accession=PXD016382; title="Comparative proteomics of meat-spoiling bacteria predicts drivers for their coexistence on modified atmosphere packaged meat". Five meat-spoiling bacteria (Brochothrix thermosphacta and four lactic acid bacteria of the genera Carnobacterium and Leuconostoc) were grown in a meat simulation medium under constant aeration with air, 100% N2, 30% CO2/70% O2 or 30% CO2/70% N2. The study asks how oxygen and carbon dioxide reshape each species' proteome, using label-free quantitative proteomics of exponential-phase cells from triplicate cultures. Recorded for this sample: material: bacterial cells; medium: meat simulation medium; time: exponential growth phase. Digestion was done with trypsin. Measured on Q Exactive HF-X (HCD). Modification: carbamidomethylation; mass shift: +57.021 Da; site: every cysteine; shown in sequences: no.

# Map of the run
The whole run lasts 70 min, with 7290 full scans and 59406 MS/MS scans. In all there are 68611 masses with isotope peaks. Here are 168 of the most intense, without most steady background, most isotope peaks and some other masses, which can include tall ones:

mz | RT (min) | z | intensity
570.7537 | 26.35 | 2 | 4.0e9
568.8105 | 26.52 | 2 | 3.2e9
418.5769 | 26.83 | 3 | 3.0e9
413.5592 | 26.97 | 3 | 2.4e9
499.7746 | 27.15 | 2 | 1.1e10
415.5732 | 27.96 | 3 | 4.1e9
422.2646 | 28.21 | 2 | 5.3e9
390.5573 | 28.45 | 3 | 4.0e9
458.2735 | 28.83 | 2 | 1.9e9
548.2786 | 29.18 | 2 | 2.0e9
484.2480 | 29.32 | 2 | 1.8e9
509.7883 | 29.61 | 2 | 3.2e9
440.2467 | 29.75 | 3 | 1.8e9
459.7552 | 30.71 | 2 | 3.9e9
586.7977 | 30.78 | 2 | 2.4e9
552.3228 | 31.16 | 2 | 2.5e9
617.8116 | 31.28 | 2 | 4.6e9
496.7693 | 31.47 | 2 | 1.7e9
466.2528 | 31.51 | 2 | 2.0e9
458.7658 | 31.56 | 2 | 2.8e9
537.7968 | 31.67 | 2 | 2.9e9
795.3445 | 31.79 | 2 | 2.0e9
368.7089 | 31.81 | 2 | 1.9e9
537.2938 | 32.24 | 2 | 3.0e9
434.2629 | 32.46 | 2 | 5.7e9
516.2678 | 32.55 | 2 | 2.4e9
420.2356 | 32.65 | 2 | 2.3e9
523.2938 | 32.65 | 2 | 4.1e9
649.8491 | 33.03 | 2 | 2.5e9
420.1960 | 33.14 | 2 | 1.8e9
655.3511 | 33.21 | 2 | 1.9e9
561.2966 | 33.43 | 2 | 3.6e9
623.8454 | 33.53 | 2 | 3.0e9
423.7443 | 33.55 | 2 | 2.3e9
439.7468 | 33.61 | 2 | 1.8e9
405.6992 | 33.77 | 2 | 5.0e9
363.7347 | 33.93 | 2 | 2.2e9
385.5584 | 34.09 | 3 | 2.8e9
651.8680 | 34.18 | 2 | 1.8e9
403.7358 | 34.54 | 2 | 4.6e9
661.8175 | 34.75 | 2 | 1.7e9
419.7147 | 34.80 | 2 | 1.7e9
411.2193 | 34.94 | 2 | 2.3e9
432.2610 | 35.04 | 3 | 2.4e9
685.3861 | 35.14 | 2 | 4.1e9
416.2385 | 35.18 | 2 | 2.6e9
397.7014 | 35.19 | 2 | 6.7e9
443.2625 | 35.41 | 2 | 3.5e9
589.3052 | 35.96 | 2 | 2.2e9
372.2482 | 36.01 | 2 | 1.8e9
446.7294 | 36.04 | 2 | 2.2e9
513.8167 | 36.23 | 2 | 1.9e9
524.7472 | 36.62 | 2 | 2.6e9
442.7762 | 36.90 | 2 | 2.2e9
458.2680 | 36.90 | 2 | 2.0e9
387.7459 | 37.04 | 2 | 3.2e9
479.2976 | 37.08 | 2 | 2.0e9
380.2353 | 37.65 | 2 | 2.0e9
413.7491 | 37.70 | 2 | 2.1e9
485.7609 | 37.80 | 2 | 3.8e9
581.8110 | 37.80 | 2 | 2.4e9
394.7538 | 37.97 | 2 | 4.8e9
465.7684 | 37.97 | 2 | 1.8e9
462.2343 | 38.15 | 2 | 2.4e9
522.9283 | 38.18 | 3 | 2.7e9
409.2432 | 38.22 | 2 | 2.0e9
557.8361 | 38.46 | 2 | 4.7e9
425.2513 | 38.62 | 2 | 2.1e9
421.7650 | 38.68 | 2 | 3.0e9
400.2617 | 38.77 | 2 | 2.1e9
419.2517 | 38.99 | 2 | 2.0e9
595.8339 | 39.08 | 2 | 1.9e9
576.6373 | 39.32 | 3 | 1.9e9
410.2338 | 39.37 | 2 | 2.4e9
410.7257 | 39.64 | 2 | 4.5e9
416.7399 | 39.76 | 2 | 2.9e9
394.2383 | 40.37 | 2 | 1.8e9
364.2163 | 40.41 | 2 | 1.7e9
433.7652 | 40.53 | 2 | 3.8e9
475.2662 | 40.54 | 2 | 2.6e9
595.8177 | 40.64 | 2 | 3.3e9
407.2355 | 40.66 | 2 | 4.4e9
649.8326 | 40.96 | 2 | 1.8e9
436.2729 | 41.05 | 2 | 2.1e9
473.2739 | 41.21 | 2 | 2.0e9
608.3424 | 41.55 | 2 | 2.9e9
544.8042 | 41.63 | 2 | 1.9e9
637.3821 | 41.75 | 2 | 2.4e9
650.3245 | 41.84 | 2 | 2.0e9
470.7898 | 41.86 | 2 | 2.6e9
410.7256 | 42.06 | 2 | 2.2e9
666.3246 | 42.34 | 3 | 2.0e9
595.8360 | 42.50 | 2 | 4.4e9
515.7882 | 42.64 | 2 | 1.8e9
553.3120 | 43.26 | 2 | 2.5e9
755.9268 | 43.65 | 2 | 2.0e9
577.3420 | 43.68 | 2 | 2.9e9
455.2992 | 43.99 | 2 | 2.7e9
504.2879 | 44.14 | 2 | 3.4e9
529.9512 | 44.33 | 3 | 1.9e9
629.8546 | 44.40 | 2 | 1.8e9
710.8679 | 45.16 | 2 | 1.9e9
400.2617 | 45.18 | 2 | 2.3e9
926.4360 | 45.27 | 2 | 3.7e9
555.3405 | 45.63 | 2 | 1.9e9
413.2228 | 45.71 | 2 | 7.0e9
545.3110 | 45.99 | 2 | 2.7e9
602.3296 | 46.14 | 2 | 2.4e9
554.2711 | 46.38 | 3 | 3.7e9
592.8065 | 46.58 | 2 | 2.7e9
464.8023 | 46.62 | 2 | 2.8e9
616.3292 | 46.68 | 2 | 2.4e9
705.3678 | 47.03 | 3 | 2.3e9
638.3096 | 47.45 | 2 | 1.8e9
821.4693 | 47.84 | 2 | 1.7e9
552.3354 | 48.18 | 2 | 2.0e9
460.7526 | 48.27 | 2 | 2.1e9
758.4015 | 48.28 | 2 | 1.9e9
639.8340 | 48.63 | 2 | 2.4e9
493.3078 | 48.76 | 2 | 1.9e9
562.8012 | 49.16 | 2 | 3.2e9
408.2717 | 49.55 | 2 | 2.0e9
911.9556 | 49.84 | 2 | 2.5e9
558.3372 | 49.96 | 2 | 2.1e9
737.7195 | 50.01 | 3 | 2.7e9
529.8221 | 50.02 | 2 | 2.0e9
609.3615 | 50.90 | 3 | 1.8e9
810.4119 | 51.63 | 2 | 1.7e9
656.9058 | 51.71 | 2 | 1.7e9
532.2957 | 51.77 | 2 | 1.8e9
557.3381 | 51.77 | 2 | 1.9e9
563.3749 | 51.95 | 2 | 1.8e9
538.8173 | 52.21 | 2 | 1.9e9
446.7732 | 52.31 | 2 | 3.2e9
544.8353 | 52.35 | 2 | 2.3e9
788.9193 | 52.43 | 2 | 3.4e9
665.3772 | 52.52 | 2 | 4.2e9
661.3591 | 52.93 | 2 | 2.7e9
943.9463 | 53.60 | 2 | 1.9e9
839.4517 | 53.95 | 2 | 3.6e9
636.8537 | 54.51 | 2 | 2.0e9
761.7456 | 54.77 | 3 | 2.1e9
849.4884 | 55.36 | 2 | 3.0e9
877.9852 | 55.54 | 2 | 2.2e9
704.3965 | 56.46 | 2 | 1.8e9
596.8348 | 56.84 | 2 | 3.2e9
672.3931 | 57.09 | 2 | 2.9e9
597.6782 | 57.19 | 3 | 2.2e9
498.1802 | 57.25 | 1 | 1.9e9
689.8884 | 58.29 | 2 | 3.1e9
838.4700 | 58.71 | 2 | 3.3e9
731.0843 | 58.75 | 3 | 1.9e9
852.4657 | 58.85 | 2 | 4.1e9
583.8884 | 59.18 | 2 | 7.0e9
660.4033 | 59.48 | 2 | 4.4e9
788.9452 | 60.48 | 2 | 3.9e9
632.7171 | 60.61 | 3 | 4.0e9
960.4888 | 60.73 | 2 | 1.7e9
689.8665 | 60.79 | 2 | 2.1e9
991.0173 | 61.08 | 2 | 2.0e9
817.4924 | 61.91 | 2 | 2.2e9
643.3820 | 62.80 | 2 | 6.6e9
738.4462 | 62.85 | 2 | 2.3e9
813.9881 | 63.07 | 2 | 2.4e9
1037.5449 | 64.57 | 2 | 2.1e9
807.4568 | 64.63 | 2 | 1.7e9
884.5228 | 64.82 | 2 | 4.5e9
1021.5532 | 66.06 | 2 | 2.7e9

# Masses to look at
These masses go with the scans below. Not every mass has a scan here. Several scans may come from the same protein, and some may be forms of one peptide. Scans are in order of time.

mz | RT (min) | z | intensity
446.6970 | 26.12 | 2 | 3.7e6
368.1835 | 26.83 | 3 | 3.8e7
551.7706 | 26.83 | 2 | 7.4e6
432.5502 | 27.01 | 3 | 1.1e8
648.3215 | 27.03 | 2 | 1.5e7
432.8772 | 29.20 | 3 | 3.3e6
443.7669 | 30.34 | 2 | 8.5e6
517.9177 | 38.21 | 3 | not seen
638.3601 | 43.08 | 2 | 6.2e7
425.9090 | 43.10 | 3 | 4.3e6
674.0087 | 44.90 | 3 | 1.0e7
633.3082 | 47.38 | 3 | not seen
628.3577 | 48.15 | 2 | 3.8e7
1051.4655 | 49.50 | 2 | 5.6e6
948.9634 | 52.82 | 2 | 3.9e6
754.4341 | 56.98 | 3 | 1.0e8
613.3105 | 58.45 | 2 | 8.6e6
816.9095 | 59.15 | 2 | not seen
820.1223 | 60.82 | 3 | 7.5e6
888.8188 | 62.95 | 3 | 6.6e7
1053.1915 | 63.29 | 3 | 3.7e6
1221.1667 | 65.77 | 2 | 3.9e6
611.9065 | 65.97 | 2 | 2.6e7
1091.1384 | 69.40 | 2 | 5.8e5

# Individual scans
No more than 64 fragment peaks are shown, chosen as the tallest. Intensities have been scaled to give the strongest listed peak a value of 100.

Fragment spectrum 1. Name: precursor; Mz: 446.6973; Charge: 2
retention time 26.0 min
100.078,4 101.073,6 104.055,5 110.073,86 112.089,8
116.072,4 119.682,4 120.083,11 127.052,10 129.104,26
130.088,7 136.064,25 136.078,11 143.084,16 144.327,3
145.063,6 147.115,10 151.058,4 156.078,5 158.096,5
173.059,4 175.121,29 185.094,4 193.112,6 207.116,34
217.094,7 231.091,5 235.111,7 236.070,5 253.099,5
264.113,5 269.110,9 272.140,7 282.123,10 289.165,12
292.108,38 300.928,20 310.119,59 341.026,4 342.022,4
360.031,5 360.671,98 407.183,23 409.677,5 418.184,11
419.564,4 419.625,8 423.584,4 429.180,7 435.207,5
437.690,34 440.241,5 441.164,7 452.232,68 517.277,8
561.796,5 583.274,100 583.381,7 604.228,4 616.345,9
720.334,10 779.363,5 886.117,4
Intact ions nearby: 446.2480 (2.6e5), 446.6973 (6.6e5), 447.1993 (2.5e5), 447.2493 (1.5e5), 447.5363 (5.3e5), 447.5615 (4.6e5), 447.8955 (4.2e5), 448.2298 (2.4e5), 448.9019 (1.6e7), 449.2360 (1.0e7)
Hits:
1. GDHMYNR	99%
Assignments: 104.055 -> immonium M; 110.073 -> immonium H; 112.089 -> immonium R-NH3; 136.078 -> immonium Y; 145.063 -> a(2); 158.096 -> y(1)-NH3; 173.059 -> b(2); 175.121 -> y(1); 253.099 -> int(DH); 269.110 -> int(HM); 272.140 -> y(2)-NH3; 282.123 -> a(3); 289.165 -> y(2); 292.108 -> b(3)-H2O; 310.119 -> b(3); 360.671 -> y(5)++; 418.184 -> y(6)++; 435.207 -> y(3)-NH3; 437.690 -> precursor-H2O++; 441.164 -> b(4); 452.232 -> y(3); 583.274 -> y(4); 604.228 -> b(5); 720.334 -> y(5)

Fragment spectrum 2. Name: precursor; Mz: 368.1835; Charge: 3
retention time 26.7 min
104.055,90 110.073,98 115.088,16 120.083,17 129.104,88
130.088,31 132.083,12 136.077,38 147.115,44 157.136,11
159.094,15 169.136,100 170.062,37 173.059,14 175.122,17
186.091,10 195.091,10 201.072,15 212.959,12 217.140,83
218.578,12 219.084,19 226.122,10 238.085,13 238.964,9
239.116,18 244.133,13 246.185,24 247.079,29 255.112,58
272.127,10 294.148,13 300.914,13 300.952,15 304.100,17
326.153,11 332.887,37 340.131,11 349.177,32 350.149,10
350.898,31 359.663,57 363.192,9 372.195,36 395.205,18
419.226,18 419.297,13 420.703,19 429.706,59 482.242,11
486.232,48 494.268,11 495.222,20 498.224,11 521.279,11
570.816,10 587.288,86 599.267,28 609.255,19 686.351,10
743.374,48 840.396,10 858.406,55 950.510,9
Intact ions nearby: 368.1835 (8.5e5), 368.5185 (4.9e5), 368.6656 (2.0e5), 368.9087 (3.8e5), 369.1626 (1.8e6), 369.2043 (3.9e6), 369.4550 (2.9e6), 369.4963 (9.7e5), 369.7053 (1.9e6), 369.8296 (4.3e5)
Hits:
1. IMDGVTHSDK	99%
Assignments: 104.055 -> immonium M; 110.073 -> immonium H; 129.104 -> y(1)-H2O; 130.088 -> y(1)-NH3; 147.115 -> y(1); 173.059 -> int(DG); 217.140 -> a(2); 219.084 -> int(MD-CO); 239.116 -> int(TH); 244.133 -> y(2)-H2O; 247.079 -> int(MD); 272.127 -> int(DGV); 294.148 -> y(5)++; 304.100 -> int(MDG); 340.131 -> int(HSD); 349.177 -> y(3); 363.192 -> y(7)-H2O++; 372.195 -> y(7)++; 420.703 -> y(8)-H2O++; 429.706 -> y(8)++; 486.232 -> y(4); 495.222 -> y(9)++; 587.288 -> y(5); 686.351 -> y(6); 743.374 -> y(7); 840.396 -> y(8)-H2O; 858.406 -> y(8)

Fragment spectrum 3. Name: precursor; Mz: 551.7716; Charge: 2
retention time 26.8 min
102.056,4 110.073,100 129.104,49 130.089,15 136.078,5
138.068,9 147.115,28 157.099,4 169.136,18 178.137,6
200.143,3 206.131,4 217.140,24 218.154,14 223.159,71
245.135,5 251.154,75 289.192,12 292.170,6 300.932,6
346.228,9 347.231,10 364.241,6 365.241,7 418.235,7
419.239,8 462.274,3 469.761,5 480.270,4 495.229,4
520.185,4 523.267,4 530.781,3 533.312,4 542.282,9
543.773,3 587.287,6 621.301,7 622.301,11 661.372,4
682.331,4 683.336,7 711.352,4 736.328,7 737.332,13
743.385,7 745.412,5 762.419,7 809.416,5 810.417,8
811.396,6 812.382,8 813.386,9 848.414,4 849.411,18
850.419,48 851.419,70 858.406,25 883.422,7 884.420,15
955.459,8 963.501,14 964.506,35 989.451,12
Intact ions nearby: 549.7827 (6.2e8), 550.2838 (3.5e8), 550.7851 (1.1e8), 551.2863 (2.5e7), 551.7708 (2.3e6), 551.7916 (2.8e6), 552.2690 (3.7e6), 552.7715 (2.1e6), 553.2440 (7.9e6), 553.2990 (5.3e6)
Same neutral mass as scan 2, at another charge and at about the same time. Recurring here: that scan's y(1), y(5), y(7), y(8) and y(9)++.
Hits:
1. IMDGVTHSDK	90%
Assignments: 110.073 -> immonium H; 129.104 -> y(1)-H2O; 130.089 -> y(1)-NH3; 147.115 -> y(1); 217.140 -> a(2); 245.135 -> b(2); 495.229 -> y(9)++; 587.287 -> y(5); 743.385 -> y(7); 858.406 -> y(8); 989.451 -> y(9)

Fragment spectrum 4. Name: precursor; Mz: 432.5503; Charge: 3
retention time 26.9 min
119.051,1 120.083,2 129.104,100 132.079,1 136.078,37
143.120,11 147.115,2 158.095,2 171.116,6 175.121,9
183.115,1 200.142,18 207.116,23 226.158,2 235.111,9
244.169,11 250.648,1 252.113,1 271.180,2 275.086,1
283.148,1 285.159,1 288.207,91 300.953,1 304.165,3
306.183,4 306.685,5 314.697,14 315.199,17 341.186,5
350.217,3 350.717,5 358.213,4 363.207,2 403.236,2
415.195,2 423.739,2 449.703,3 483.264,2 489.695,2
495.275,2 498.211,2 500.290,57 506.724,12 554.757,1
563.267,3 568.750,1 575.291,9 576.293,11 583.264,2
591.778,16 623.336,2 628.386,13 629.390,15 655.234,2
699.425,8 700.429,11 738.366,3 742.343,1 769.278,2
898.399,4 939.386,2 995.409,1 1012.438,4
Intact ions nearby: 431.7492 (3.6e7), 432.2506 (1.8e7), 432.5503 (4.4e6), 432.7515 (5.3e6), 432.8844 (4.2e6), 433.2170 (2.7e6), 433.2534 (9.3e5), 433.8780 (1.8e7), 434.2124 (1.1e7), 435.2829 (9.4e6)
Hits:
1. IGLNCDQHNPK	99%
Assignments: 129.104 -> y(1)-H2O; 143.120 -> a(2); 147.115 -> y(1); 171.116 -> b(2); 226.158 -> y(2)-H2O; 244.169 -> y(2); 341.186 -> y(3)-NH3; 358.213 -> y(3); 449.703 -> y(7)++; 495.275 -> y(4); 498.211 -> y(8)-NH3++; 506.724 -> y(8)++; 554.757 -> y(9)-NH3++; 563.267 -> y(9)++; 583.264 -> y(10)-NH3++; 591.778 -> y(10)++; 623.336 -> y(5); 738.366 -> y(6); 898.399 -> y(7); 995.409 -> y(8)-NH3; 1012.438 -> y(8)
Apparently also in the isolation window: YAKPDLR/2 at m/z 431.75, with 175.121 -> y(1); 235.111 -> b(2); 288.207 -> y(2); 363.207 -> b(3); 403.236 -> y(3); 500.290 -> y(4); 575.291 -> b(5); 628.386 -> y(5); 699.425 -> y(6)

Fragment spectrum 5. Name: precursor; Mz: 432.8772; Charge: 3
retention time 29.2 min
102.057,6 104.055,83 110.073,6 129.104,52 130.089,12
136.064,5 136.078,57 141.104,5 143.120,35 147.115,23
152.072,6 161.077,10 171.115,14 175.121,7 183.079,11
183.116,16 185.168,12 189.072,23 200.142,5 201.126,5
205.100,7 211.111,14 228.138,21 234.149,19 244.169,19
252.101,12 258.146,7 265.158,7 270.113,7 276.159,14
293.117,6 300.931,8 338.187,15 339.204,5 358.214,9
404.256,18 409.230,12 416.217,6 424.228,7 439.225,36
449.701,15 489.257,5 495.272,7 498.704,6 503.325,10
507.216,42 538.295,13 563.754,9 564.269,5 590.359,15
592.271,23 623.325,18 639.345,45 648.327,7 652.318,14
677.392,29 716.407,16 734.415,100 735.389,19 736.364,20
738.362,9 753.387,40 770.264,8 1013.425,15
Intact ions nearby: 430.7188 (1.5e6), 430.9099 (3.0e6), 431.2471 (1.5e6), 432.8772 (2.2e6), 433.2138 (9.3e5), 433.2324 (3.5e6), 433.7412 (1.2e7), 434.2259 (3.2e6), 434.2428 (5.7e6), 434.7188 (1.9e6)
Relative to scan 4, the neutral mass is about 0.98 Da heavier. Recurring here: that scan's b(2), y(1), y(2), y(3), y(4), y(6) and y(7)++. Moved by the same mass, divided by the ion's charge: that scan's y(8) to 1013.425, y(8)++ to 507.216, y(9)++ to 563.754, y(10)++ to 592.271.
Hits:
1. IGLN[Deamidated]CDQHNPK	99%
Assignments: 110.073 -> immonium H; 129.104 -> y(1)-H2O; 130.089 -> y(1)-NH3; 143.120 -> a(2); 147.115 -> y(1); 171.115 -> b(2); 244.169 -> y(2); 358.214 -> y(3); 449.701 -> y(7)++; 495.272 -> y(4); 498.704 -> y(8)-NH3++; 507.216 -> y(8)++; 563.754 -> y(9)++; 592.271 -> y(10)++; 738.362 -> y(6); 1013.425 -> y(8)

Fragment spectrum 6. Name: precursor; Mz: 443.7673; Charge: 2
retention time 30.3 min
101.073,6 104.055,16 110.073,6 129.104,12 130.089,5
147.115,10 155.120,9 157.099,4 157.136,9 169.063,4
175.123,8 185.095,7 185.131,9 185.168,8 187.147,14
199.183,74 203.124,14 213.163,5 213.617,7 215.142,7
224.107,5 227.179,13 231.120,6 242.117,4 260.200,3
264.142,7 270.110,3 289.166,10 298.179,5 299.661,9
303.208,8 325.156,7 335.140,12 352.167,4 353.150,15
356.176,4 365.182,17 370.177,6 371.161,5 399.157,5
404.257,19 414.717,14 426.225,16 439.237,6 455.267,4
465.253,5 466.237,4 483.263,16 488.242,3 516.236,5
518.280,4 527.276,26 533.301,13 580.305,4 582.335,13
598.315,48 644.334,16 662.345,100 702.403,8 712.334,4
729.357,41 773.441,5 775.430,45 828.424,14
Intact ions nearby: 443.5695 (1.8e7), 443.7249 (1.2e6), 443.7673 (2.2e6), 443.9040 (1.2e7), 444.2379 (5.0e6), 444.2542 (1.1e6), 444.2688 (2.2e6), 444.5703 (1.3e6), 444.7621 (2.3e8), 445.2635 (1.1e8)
Hits:
1. LAAIAHYK	90%
Assignments: 110.073 -> immonium H; 129.104 -> y(1)-H2O; 130.089 -> y(1)-NH3; 147.115 -> y(1); 157.136 -> a(2); 185.131 -> b(2); 518.280 -> y(4); 702.403 -> y(6); 773.441 -> y(7)
Apparently also in the isolation window: QGTTIVMATHNR/3 at m/z 443.57, with 175.123 -> y(1); 289.166 -> y(2); 426.225 -> y(3); 527.276 -> y(4); 598.315 -> y(5); 729.357 -> y(6); 828.424 -> y(7)

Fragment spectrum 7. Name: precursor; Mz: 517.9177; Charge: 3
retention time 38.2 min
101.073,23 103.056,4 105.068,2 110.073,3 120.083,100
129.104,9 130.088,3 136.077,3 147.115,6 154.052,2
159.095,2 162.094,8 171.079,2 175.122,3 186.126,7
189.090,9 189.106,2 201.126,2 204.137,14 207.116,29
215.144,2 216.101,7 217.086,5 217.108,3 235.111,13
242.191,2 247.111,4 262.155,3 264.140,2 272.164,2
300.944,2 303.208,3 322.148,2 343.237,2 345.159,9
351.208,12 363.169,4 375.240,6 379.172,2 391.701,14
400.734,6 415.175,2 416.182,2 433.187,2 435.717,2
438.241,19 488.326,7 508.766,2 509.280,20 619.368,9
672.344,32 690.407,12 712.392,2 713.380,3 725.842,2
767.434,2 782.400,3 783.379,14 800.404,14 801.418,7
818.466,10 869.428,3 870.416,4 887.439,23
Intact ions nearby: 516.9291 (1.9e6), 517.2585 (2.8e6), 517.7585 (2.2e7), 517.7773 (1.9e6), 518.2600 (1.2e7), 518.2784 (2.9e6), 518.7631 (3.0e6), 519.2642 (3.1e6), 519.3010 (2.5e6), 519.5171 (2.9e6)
Hits: unidentified

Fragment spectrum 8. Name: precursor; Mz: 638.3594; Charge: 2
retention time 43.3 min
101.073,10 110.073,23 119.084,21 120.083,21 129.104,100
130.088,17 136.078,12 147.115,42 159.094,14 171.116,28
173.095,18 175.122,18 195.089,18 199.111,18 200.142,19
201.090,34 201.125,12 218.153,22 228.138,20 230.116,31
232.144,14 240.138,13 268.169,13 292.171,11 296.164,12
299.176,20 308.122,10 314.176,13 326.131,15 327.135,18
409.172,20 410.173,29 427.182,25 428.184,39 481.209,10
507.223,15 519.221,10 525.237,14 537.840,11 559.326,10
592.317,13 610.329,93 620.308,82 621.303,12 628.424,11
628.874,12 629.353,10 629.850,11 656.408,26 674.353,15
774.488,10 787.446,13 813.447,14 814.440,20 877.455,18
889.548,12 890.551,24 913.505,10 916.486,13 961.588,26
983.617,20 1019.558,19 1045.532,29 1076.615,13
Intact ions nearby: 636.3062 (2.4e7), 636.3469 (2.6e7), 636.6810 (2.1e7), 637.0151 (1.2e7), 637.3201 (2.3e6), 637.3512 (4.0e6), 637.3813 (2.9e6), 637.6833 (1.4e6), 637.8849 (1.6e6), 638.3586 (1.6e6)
Hits:
1. KQTFDPDILAK	90%
Assignments: 101.073 -> immonium Q; 120.083 -> immonium F; 129.104 -> y(1)-H2O; 130.088 -> y(1)-NH3; 147.115 -> y(1); 200.142 -> y(2)-H2O; 201.125 -> y(2)-NH3; 218.153 -> y(2); 240.138 -> b(2)-NH3; 592.317 -> a(5); 620.308 -> b(5); 629.353 -> precursor-H2O++; 629.850 -> precursor-NH3++; 656.408 -> y(6); 1019.558 -> y(9)

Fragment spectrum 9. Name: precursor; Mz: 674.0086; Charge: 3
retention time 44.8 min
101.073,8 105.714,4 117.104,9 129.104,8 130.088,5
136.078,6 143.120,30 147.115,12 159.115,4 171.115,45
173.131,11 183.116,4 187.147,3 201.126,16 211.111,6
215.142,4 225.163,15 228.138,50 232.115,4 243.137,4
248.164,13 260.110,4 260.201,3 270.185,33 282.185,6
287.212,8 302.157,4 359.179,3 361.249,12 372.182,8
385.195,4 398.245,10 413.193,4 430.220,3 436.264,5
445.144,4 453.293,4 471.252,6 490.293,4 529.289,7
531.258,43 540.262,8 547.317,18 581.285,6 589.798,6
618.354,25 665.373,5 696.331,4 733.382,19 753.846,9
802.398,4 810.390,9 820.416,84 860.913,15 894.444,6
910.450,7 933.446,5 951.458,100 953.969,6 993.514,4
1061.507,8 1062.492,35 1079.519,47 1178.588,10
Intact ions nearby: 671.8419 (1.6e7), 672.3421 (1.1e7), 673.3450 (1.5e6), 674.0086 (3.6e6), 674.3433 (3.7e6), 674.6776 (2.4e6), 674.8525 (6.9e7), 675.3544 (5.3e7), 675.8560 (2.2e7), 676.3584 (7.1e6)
Hits:
1. LSVTLDTCHVNDAGYNIK	90%
Assignments: 129.104 -> y(1)-H2O; 130.088 -> y(1)-NH3; 136.078 -> immonium Y; 147.115 -> y(1); 173.131 -> a(2); 183.116 -> b(2)-H2O; 201.126 -> b(2); 260.201 -> y(2); 282.185 -> b(3)-H2O; 665.373 -> y(6); 696.331 -> y(12)++; 753.846 -> y(13)++; 810.390 -> y(14)++; 860.913 -> y(15)++; 894.444 -> y(8); 910.450 -> y(16)++; 953.969 -> y(17)++; 993.514 -> y(9)
Apparently also in the isolation window: GLVQMSDAGELTK/2 at m/z 674.85, with 171.115 -> b(2); 248.164 -> y(2); 270.185 -> b(3); 361.249 -> y(3); 398.245 -> b(4); 490.293 -> y(4); 529.289 -> b(5); 547.317 -> y(5); 618.354 -> y(6); 733.382 -> y(7); 820.416 -> y(8); 951.458 -> y(9); 1079.519 -> y(10); 1178.588 -> y(11)

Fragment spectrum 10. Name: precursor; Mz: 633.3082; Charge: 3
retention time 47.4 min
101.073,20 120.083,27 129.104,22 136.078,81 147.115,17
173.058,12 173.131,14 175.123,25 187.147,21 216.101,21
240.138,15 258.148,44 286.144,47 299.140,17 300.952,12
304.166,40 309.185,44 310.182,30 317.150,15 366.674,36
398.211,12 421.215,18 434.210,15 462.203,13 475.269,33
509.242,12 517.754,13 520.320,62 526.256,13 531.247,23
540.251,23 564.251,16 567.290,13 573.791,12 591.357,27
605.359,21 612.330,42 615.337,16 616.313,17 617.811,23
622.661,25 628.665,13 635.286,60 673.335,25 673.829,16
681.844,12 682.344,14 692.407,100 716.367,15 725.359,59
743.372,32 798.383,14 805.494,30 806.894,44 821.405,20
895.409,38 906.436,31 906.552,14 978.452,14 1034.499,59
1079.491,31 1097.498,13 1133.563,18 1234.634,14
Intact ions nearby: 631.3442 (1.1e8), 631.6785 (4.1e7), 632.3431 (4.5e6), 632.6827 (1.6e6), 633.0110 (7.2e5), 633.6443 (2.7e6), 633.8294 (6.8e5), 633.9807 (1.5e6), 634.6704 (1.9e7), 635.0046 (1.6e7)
Hits: no peptide assigned

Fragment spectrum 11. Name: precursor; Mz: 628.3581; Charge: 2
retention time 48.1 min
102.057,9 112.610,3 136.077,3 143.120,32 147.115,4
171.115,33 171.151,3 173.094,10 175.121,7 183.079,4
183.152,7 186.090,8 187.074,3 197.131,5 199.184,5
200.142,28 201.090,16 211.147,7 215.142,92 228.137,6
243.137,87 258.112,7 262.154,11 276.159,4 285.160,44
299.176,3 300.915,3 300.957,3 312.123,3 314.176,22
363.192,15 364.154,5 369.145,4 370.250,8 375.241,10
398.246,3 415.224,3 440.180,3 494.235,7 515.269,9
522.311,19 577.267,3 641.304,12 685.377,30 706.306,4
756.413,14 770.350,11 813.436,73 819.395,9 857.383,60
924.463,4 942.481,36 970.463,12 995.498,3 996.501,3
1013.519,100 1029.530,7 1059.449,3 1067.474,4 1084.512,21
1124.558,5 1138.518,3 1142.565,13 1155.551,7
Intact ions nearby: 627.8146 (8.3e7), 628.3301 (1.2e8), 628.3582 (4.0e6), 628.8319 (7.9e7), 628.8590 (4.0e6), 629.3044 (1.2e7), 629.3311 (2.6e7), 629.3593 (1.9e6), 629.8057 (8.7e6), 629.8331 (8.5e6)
Hits:
1. IIPIIEGEESR	90%
Assignments: 102.057 -> immonium E; 175.121 -> y(1); 199.184 -> a(2); 262.154 -> y(2); 515.269 -> y(9)++; 577.267 -> y(5); 706.306 -> y(6); 819.395 -> y(7); 1029.530 -> y(9)
Apparently also in the isolation window: LEAEGAYFLSR/2 at m/z 628.33, with 243.137 -> b(2); 314.176 -> b(3); 375.241 -> y(3); 522.311 -> y(4); 685.377 -> y(5); 756.413 -> y(6); 813.436 -> y(7); 942.481 -> y(8); 1013.519 -> y(9); 1142.565 -> y(10)

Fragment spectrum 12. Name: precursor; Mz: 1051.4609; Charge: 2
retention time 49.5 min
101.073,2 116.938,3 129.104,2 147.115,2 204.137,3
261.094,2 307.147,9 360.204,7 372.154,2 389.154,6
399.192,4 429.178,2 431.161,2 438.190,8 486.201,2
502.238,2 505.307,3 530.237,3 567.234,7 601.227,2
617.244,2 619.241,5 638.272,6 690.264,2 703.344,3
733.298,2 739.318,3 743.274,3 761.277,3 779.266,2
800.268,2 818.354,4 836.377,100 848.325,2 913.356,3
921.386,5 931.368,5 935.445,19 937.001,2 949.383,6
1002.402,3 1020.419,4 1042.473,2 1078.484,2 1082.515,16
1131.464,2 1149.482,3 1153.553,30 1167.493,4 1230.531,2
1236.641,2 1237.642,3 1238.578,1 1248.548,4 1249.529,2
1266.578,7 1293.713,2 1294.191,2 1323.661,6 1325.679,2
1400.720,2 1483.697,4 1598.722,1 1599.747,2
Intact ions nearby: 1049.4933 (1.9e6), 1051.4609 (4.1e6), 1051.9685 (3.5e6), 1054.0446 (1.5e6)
Hits:
1. TSGSGGGDCGIAFVPTAEMCK	90%
Assignments: 129.104 -> y(1)-H2O; 147.115 -> y(1); 261.094 -> int(EM); 307.147 -> y(2); 372.154 -> b(5)-H2O; 399.192 -> int(PTAE); 429.178 -> b(6)-H2O; 438.190 -> y(3); 486.201 -> b(7)-H2O; 530.237 -> int(PTAEM); 567.234 -> y(4); 601.227 -> b(8)-H2O; 619.241 -> b(8); 638.272 -> y(5); 690.264 -> int(PTAEMC); 739.318 -> y(6); 779.266 -> b(9); 836.377 -> y(7); 921.386 -> a(11); 931.368 -> b(11)-H2O; 935.445 -> y(8); 949.383 -> b(11); 1002.402 -> b(12)-H2O; 1020.419 -> b(12); 1082.515 -> y(9); 1149.482 -> b(13)-H2O; 1153.553 -> y(10); 1167.493 -> b(13); 1248.548 -> b(14)-H2O; 1323.661 -> y(12); 1483.697 -> y(13); 1598.722 -> y(14)

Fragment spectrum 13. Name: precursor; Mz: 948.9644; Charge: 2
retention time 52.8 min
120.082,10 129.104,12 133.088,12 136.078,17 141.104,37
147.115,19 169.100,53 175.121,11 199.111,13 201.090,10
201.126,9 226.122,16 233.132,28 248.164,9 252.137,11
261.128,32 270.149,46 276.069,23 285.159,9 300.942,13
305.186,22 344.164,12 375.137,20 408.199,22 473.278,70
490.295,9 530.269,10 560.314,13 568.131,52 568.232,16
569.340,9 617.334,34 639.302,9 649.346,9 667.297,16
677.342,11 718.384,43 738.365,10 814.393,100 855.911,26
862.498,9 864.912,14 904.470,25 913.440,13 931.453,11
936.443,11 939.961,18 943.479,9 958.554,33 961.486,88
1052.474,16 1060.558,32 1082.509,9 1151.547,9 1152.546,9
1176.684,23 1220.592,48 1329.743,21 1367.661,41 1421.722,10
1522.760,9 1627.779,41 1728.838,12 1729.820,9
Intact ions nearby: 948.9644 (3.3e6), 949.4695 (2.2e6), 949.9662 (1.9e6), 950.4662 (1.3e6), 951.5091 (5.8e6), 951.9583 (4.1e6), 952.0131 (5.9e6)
Hits:
1. APTPYFCVGWTGSPAGTK	99%
Assignments: 120.082 -> immonium F; 129.104 -> y(1)-H2O; 136.078 -> immonium Y; 141.104 -> a(2); 147.115 -> y(1); 169.100 -> b(2); 199.111 -> int(PT); 226.122 -> int(PAG); 233.132 -> int(PY-CO); 248.164 -> y(2); 252.137 -> b(3)-H2O; 261.128 -> int(PY); 270.149 -> b(3); 305.186 -> y(3); 408.199 -> int(PYF); 473.278 -> y(5); 530.269 -> b(5); 560.314 -> y(6); 568.232 -> int(PYFC); 617.334 -> y(7); 649.346 -> a(6); 667.297 -> int(PYFCV); 677.342 -> b(6); 718.384 -> y(8); 814.393 -> y(15)++; 855.911 -> y(16)-H2O++; 864.912 -> y(16)++; 904.470 -> y(9); 913.440 -> y(17)++; 936.443 -> b(8); 939.961 -> precursor-H2O++; 943.479 -> y(10)-H2O; 961.486 -> y(10); 1060.558 -> y(11); 1220.592 -> y(12); 1367.661 -> y(13); 1627.779 -> y(15); 1728.838 -> y(16)

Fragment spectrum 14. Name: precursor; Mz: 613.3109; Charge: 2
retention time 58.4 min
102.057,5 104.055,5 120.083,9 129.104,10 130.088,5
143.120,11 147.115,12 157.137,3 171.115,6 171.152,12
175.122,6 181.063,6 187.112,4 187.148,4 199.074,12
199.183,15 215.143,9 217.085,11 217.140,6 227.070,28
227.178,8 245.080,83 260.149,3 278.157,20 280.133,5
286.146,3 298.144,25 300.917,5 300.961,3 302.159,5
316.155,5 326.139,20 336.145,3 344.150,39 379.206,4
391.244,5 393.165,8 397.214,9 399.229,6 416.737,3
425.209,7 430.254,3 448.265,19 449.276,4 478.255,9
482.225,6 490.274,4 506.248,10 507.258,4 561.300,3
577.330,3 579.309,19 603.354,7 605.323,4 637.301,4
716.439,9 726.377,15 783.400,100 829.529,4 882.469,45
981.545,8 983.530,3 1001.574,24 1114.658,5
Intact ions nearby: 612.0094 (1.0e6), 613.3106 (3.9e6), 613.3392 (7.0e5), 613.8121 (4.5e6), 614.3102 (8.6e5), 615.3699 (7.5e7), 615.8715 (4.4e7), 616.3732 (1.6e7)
Hits:
1. EDVVGFMGLMK	99%
Assignments: 102.057 -> a(1); 104.055 -> immonium M; 120.083 -> immonium F; 129.104 -> y(1)-H2O; 130.088 -> y(1)-NH3; 143.120 -> int(GL-CO); 147.115 -> y(1); 171.115 -> int(GL); 217.085 -> a(2); 227.070 -> b(2)-H2O; 245.080 -> b(2); 260.149 -> y(2)-H2O; 278.157 -> y(2); 302.159 -> int(MGL); 316.155 -> a(3); 326.139 -> b(3)-H2O; 336.145 -> int(GFM); 344.150 -> b(3); 391.244 -> y(3); 393.165 -> int(GFMG); 425.209 -> b(4)-H2O; 430.254 -> y(4)-H2O; 448.265 -> y(4); 579.309 -> y(5); 726.377 -> y(6); 783.400 -> y(7); 882.469 -> y(8); 981.545 -> y(9)

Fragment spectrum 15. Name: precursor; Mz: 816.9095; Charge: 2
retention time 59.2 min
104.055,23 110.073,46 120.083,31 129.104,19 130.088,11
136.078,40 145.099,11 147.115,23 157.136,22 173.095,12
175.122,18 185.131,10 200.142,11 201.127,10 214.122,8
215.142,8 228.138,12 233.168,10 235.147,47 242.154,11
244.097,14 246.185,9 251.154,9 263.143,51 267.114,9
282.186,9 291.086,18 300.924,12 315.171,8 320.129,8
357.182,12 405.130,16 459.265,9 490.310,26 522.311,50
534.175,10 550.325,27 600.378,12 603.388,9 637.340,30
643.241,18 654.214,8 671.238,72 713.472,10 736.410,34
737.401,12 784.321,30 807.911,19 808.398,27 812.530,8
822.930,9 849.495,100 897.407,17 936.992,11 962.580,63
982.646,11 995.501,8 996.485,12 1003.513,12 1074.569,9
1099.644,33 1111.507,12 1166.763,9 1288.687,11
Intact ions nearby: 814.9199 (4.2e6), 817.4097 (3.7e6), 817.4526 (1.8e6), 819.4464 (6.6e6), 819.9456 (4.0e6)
Hits:
1. [Formyl]-MMNEHILVDYIAR	90%
Assignments: 104.055 -> immonium M; 110.073 -> immonium H; 136.078 -> immonium Y; 157.136 -> int(IA-CO); 175.122 -> y(1); 185.131 -> int(IA); 244.097 -> int(NE); 251.154 -> int(HI); 267.114 -> int(EH); 291.086 -> b(2); 405.130 -> b(3); 522.311 -> y(4); 534.175 -> b(4); 550.325 -> y(9)++; 637.340 -> y(5); 643.241 -> a(5); 654.214 -> b(5)-NH3; 671.238 -> b(5); 736.410 -> y(6); 784.321 -> b(6); 807.911 -> precursor-H2O++; 808.398 -> precursor-NH3++; 849.495 -> y(7); 897.407 -> b(7); 962.580 -> y(8); 996.485 -> b(8); 1099.644 -> y(9); 1111.507 -> b(9)

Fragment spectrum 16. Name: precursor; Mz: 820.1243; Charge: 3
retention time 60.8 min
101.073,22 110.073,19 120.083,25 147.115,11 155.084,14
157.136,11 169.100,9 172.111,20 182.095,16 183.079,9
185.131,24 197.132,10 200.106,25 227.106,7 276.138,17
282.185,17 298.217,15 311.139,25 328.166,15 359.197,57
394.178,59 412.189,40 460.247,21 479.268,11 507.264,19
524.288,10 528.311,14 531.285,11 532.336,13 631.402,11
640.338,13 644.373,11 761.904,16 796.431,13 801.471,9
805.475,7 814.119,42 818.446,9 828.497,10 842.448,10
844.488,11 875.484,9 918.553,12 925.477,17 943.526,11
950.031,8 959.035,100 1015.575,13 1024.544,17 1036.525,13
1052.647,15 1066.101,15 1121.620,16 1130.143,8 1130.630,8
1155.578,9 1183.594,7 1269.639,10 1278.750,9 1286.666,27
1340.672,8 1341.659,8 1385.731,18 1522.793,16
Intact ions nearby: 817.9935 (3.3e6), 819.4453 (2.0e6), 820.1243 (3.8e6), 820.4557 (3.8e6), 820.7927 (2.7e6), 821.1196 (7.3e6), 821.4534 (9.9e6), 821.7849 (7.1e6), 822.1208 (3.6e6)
Hits:
1. QAQTLPAILHVDEVDALLATPDK	99%
Assignments: 101.073 -> a(1); 110.073 -> immonium H; 147.115 -> y(1); 157.136 -> int(AI-CO); 169.100 -> int(PA); 172.111 -> a(2); 182.095 -> b(2)-H2O; 183.079 -> b(2)-NH3; 185.131 -> int(AI); 200.106 -> b(2); 282.185 -> int(LPA); 298.217 -> int(AIL); 311.139 -> b(3)-NH3; 328.166 -> b(3); 359.197 -> y(3); 412.189 -> b(4)-NH3; 460.247 -> y(4); 524.288 -> b(5)-H2O; 528.311 -> b(10)-H2O++; 531.285 -> y(5); 532.336 -> int(PAILH); 631.402 -> int(PAILHV); 644.373 -> y(6); 761.904 -> y(14)++; 805.475 -> b(8)-H2O; 814.119 -> precursor-H2O+++; 818.446 -> y(15)++; 828.497 -> y(8); 842.448 -> b(16)-H2O++; 918.553 -> b(9)-H2O; 943.526 -> y(9); 950.031 -> y(18)-H2O++; 959.035 -> y(18)++; 1015.575 -> y(19)++; 1066.101 -> y(20)++; 1121.620 -> y(21)-NH3++; 1269.639 -> y(12)-NH3; 1286.666 -> y(12); 1385.731 -> y(13); 1522.793 -> y(14)

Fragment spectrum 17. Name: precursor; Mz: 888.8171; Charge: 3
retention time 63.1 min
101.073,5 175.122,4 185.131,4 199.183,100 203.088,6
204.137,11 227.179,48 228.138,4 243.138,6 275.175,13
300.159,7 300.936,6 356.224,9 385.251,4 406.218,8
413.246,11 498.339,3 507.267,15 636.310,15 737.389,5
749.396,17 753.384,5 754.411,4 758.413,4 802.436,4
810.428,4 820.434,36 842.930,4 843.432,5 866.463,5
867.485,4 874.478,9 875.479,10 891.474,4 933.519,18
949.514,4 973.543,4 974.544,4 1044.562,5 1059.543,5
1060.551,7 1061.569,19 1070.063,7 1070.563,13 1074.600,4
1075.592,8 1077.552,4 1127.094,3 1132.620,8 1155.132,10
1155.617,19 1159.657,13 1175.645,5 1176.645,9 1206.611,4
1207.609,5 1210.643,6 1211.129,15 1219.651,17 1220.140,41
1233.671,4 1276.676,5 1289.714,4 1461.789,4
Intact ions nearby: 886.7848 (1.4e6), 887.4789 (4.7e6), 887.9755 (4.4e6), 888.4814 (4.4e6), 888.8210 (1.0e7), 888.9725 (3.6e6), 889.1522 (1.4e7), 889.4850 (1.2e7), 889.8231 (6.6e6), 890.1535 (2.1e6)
Hits:
1. IIEGLNQVLHADQTAQIALETMAGK	99%
Assignments: 101.073 -> immonium Q; 185.131 -> int(IA); 199.183 -> a(2); 203.088 -> int(MA); 204.137 -> y(2); 227.179 -> b(2); 228.138 -> int(LN); 243.138 -> int(IE); 275.175 -> y(3); 300.159 -> int(IEG); 356.224 -> b(3); 385.251 -> a(4); 406.218 -> y(4); 413.246 -> b(4); 507.267 -> y(5); 636.310 -> y(6); 749.396 -> y(7); 802.436 -> b(15)++; 820.434 -> y(8); 842.930 -> y(16)++; 843.432 -> y(16)++ isotope; 866.463 -> b(16)++; 933.519 -> y(9); 949.514 -> b(18)-H2O++; 1044.562 -> y(10)-NH3; 1070.063 -> y(20)++; 1070.563 -> y(20)++ isotope; 1132.620 -> y(11); 1211.129 -> y(23)-NH3++; 1233.671 -> y(12)

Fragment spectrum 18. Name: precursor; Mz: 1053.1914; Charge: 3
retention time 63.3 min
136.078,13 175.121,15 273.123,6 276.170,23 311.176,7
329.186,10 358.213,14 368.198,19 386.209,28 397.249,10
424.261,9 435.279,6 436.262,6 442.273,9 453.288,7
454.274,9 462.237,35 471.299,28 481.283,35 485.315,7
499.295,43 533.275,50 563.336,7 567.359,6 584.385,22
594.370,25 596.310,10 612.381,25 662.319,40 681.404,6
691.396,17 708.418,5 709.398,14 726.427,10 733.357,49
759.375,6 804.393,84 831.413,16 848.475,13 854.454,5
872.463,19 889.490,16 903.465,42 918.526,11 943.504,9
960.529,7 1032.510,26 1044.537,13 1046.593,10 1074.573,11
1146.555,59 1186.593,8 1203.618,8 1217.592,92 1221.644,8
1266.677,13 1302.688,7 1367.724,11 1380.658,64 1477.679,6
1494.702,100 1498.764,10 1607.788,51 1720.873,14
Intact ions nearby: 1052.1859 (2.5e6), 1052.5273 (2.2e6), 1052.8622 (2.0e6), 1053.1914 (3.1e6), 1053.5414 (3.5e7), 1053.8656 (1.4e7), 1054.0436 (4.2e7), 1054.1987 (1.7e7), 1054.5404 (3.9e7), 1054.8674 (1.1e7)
Hits:
1. GIGSALLNYANEVAAEAGETRIGLNCDQHN	90%
Assignments: 136.078 -> immonium Y; 329.186 -> int(IGSA); 358.213 -> a(5); 368.198 -> b(5)-H2O; 386.209 -> b(5); 471.299 -> a(6); 481.283 -> b(6)-H2O; 499.295 -> b(6); 584.385 -> a(7); 594.370 -> b(7)-H2O; 612.381 -> b(7); 708.418 -> b(8)-H2O; 709.398 -> b(8)-NH3; 726.427 -> b(8); 872.463 -> b(9)-NH3; 889.490 -> b(9); 943.504 -> b(10)-NH3; 960.529 -> b(10); 1044.537 -> b(21)++; 1074.573 -> b(11); 1186.593 -> b(12)-NH3; 1203.618 -> b(12); 1302.688 -> b(13)

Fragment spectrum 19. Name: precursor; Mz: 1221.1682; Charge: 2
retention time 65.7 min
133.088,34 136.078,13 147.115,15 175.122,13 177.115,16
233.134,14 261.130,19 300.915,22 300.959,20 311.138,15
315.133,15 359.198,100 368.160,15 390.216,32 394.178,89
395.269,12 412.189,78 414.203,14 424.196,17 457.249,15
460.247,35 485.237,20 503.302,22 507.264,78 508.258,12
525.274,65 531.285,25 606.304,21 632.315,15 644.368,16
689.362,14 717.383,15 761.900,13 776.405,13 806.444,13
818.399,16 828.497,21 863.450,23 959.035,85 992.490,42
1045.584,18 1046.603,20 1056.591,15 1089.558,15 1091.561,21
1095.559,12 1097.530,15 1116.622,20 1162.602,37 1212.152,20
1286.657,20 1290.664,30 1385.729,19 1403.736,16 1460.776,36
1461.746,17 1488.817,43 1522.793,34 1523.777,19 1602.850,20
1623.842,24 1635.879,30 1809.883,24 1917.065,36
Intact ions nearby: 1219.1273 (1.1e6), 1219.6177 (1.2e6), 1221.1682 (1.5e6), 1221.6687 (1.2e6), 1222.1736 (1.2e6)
Compared with scan 16, this peptide measures about 17.03 Da lighter. The peaks in common include that scan's y(5), y(6), y(8), y(12), y(13), y(14), y(14)++ and y(18)++. Moved by the same mass: scan 16's b(3) to 311.138.
Hits:
1. [Gln->pyro-Glu]-QAQTLPAILHVDEVDALLATPDK	99%
Assignments: 147.115 -> y(1); 311.138 -> b(3); 359.198 -> y(3); 394.178 -> b(4)-H2O; 395.269 -> int(LPAI); 412.189 -> b(4); 460.247 -> y(4); 507.264 -> b(5)-H2O; 525.274 -> b(5); 531.285 -> y(5); 644.368 -> y(6); 761.900 -> y(14)++; 806.444 -> b(8); 828.497 -> y(8); 959.035 -> y(18)++; 1056.591 -> b(10); 1212.152 -> precursor-H2O++; 1286.657 -> y(12); 1385.729 -> y(13); 1522.793 -> y(14); 1635.879 -> y(15); 1917.065 -> y(18)
Apparently also in the isolation window: M[Oxidation]IYTVTLNPAIDYIVEVNDLK/2 at m/z 1220.66, with 261.130 -> b(2); 424.196 -> b(3); 717.383 -> y(6); 1488.817 -> y(13); 1602.850 -> y(14)

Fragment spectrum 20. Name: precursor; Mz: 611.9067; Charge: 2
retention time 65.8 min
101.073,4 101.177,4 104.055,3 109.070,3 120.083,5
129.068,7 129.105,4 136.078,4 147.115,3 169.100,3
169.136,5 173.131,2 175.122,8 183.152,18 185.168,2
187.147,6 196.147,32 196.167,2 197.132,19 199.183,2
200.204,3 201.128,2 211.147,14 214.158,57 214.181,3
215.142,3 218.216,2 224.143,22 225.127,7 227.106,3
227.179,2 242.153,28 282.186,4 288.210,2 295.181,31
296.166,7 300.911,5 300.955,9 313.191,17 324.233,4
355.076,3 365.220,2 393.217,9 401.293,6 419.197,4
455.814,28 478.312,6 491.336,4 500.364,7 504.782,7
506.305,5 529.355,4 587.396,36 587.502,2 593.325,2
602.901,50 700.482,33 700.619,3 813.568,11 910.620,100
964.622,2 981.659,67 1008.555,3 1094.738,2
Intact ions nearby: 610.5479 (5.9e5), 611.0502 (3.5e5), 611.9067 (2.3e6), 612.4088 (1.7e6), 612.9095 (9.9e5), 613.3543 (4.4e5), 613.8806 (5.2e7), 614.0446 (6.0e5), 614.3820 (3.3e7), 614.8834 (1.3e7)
Hits:
1. QIAPLLSVILR	99%
Assignments: 101.073 -> a(1); 169.100 -> int(AP); 173.131 -> int(LS-CO); 175.122 -> y(1); 183.152 -> int(PL-CO); 199.183 -> int(LL-CO); 201.128 -> int(LS); 211.147 -> int(PL); 214.158 -> a(2); 224.143 -> b(2)-H2O; 225.127 -> b(2)-NH3; 227.179 -> int(LL); 242.153 -> b(2); 282.186 -> int(IAP); 288.210 -> y(2); 295.181 -> b(3)-H2O; 296.166 -> b(3)-NH3; 313.191 -> b(3); 324.233 -> int(PLL); 393.217 -> b(4)-NH3; 401.293 -> y(3); 455.814 -> y(8)++; 491.336 -> y(9)++; 500.364 -> y(4); 506.305 -> b(5)-NH3; 587.396 -> y(5); 602.901 -> precursor-H2O++; 700.482 -> y(6); 813.568 -> y(7); 910.620 -> y(8); 981.659 -> y(9); 1094.738 -> y(10)

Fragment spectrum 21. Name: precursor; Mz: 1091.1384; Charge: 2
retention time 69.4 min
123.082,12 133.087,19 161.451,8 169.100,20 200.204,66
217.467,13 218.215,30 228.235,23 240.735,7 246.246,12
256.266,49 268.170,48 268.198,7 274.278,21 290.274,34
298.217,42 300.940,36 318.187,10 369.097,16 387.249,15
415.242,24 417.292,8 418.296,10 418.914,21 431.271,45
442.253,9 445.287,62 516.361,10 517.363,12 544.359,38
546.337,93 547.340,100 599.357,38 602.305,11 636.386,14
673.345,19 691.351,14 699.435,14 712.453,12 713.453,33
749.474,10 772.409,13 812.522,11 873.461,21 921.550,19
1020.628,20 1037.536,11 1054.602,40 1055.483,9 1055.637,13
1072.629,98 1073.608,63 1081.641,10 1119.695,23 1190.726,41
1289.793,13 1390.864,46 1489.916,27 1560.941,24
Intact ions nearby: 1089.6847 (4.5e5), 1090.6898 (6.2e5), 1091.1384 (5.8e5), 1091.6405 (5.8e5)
Hits:
1. FGLGSSAAVTVAVVTALLTQFK at M+1	90%
Assignments: 318.187 -> b(3); 602.305 -> b(7)-H2O; 636.386 -> y(12)-H2O++; 673.345 -> b(8)-H2O; 691.351 -> b(8); 749.474 -> y(6); 772.409 -> b(9)-H2O; 873.461 -> b(10)-H2O; 921.550 -> y(8); 1020.628 -> y(9); 1081.641 -> precursor-H2O++; 1119.695 -> y(10); 1190.726 -> y(11); 1289.793 -> y(12); 1390.864 -> y(13); 1489.916 -> y(14); 1560.941 -> y(15)

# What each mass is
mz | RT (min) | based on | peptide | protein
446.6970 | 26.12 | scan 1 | GDHMYNR | Acetyltransferase (A0A1D2K5U5)
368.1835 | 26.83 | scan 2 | IMDGVTHSDK | nfo
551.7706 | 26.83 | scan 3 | IMDGVTHSDK | nfo
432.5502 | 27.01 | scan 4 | IGLNCDQHNPK | Acetyltransferase (A0A1D2K5U5)
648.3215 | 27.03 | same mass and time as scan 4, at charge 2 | IGLNCDQHNPK | Acetyltransferase (A0A1D2K5U5)
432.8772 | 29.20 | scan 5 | IGLN[Deamidated]CDQHNPK | Acetyltransferase (A0A1D2K5U5)
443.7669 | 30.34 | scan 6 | LAAIAHYK | PmvaK
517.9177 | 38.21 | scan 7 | not assigned | -
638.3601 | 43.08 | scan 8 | KQTFDPDILAK | nfo
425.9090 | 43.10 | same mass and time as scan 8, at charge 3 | KQTFDPDILAK | nfo
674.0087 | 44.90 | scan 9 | LSVTLDTCHVNDAGYNIK | nfo
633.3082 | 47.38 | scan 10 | not assigned | -
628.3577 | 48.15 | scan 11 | IIPIIEGEESR | Acetyltransferase (A0A1D2K5U5)
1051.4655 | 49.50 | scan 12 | TSGSGGGDCGIAFVPTAEMCK | PmvaK
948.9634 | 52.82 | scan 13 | APTPYFCVGWTGSPAGTK | PmvaK
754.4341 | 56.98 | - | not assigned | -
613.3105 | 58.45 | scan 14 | EDVVGFMGLMK | ripX
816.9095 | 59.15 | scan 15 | [Formyl]-MMNEHILVDYIAR | Putative transcriptional regulator, Fnr family (A0A2X0QEI4)
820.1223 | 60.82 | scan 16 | QAQTLPAILHVDEVDALLATPDK | ripX
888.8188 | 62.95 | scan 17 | IIEGLNQVLHADQTAQIALETMAGK | nfo
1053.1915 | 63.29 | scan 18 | GIGSALLNYANEVAAEAGETRIGLNCDQHN | Acetyltransferase (A0A1D2K5U5)
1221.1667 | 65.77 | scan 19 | [Gln->pyro-Glu]-QAQTLPAILHVDEVDALLATPDK | ripX
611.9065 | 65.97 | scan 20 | QIAPLLSVILR | Acetyltransferase (A0A1D2K5U5)
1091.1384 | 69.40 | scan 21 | FGLGSSAAVTVAVVTALLTQFK at M+1 | PmvaK

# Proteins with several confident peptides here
- Scans 1, 4, 5, 11, 18 and 20: 5 peptides of Acetyltransferase (BTBSAS_190029, A0A1D2K5U5). These scans cover residues 12-22, 42-52, 127-158 and 177-183 of its 194 residues.
- Scans 2, 3, 8, 9 and 17: 4 peptides of Probable endonuclease 4 (nfo, A0A1D2KD27). These scans cover residues 126-150, 164-191 and 283-293 of its 297 residues.
- Scans 6, 12, 13 and 21: 4 peptides of phosphomevalonate kinase (PmvaK, A0A1D2KFS0). These scans cover residues 112-133, 144-151, 207-224 and 310-330 of its 358 residues.
- Scans 14, 16 and 19: 2 peptides of Tyrosine recombinase XerD (ripX, A0A2X0PWZ1). These scans cover residues 54-64 and 106-128 of its 299 residues.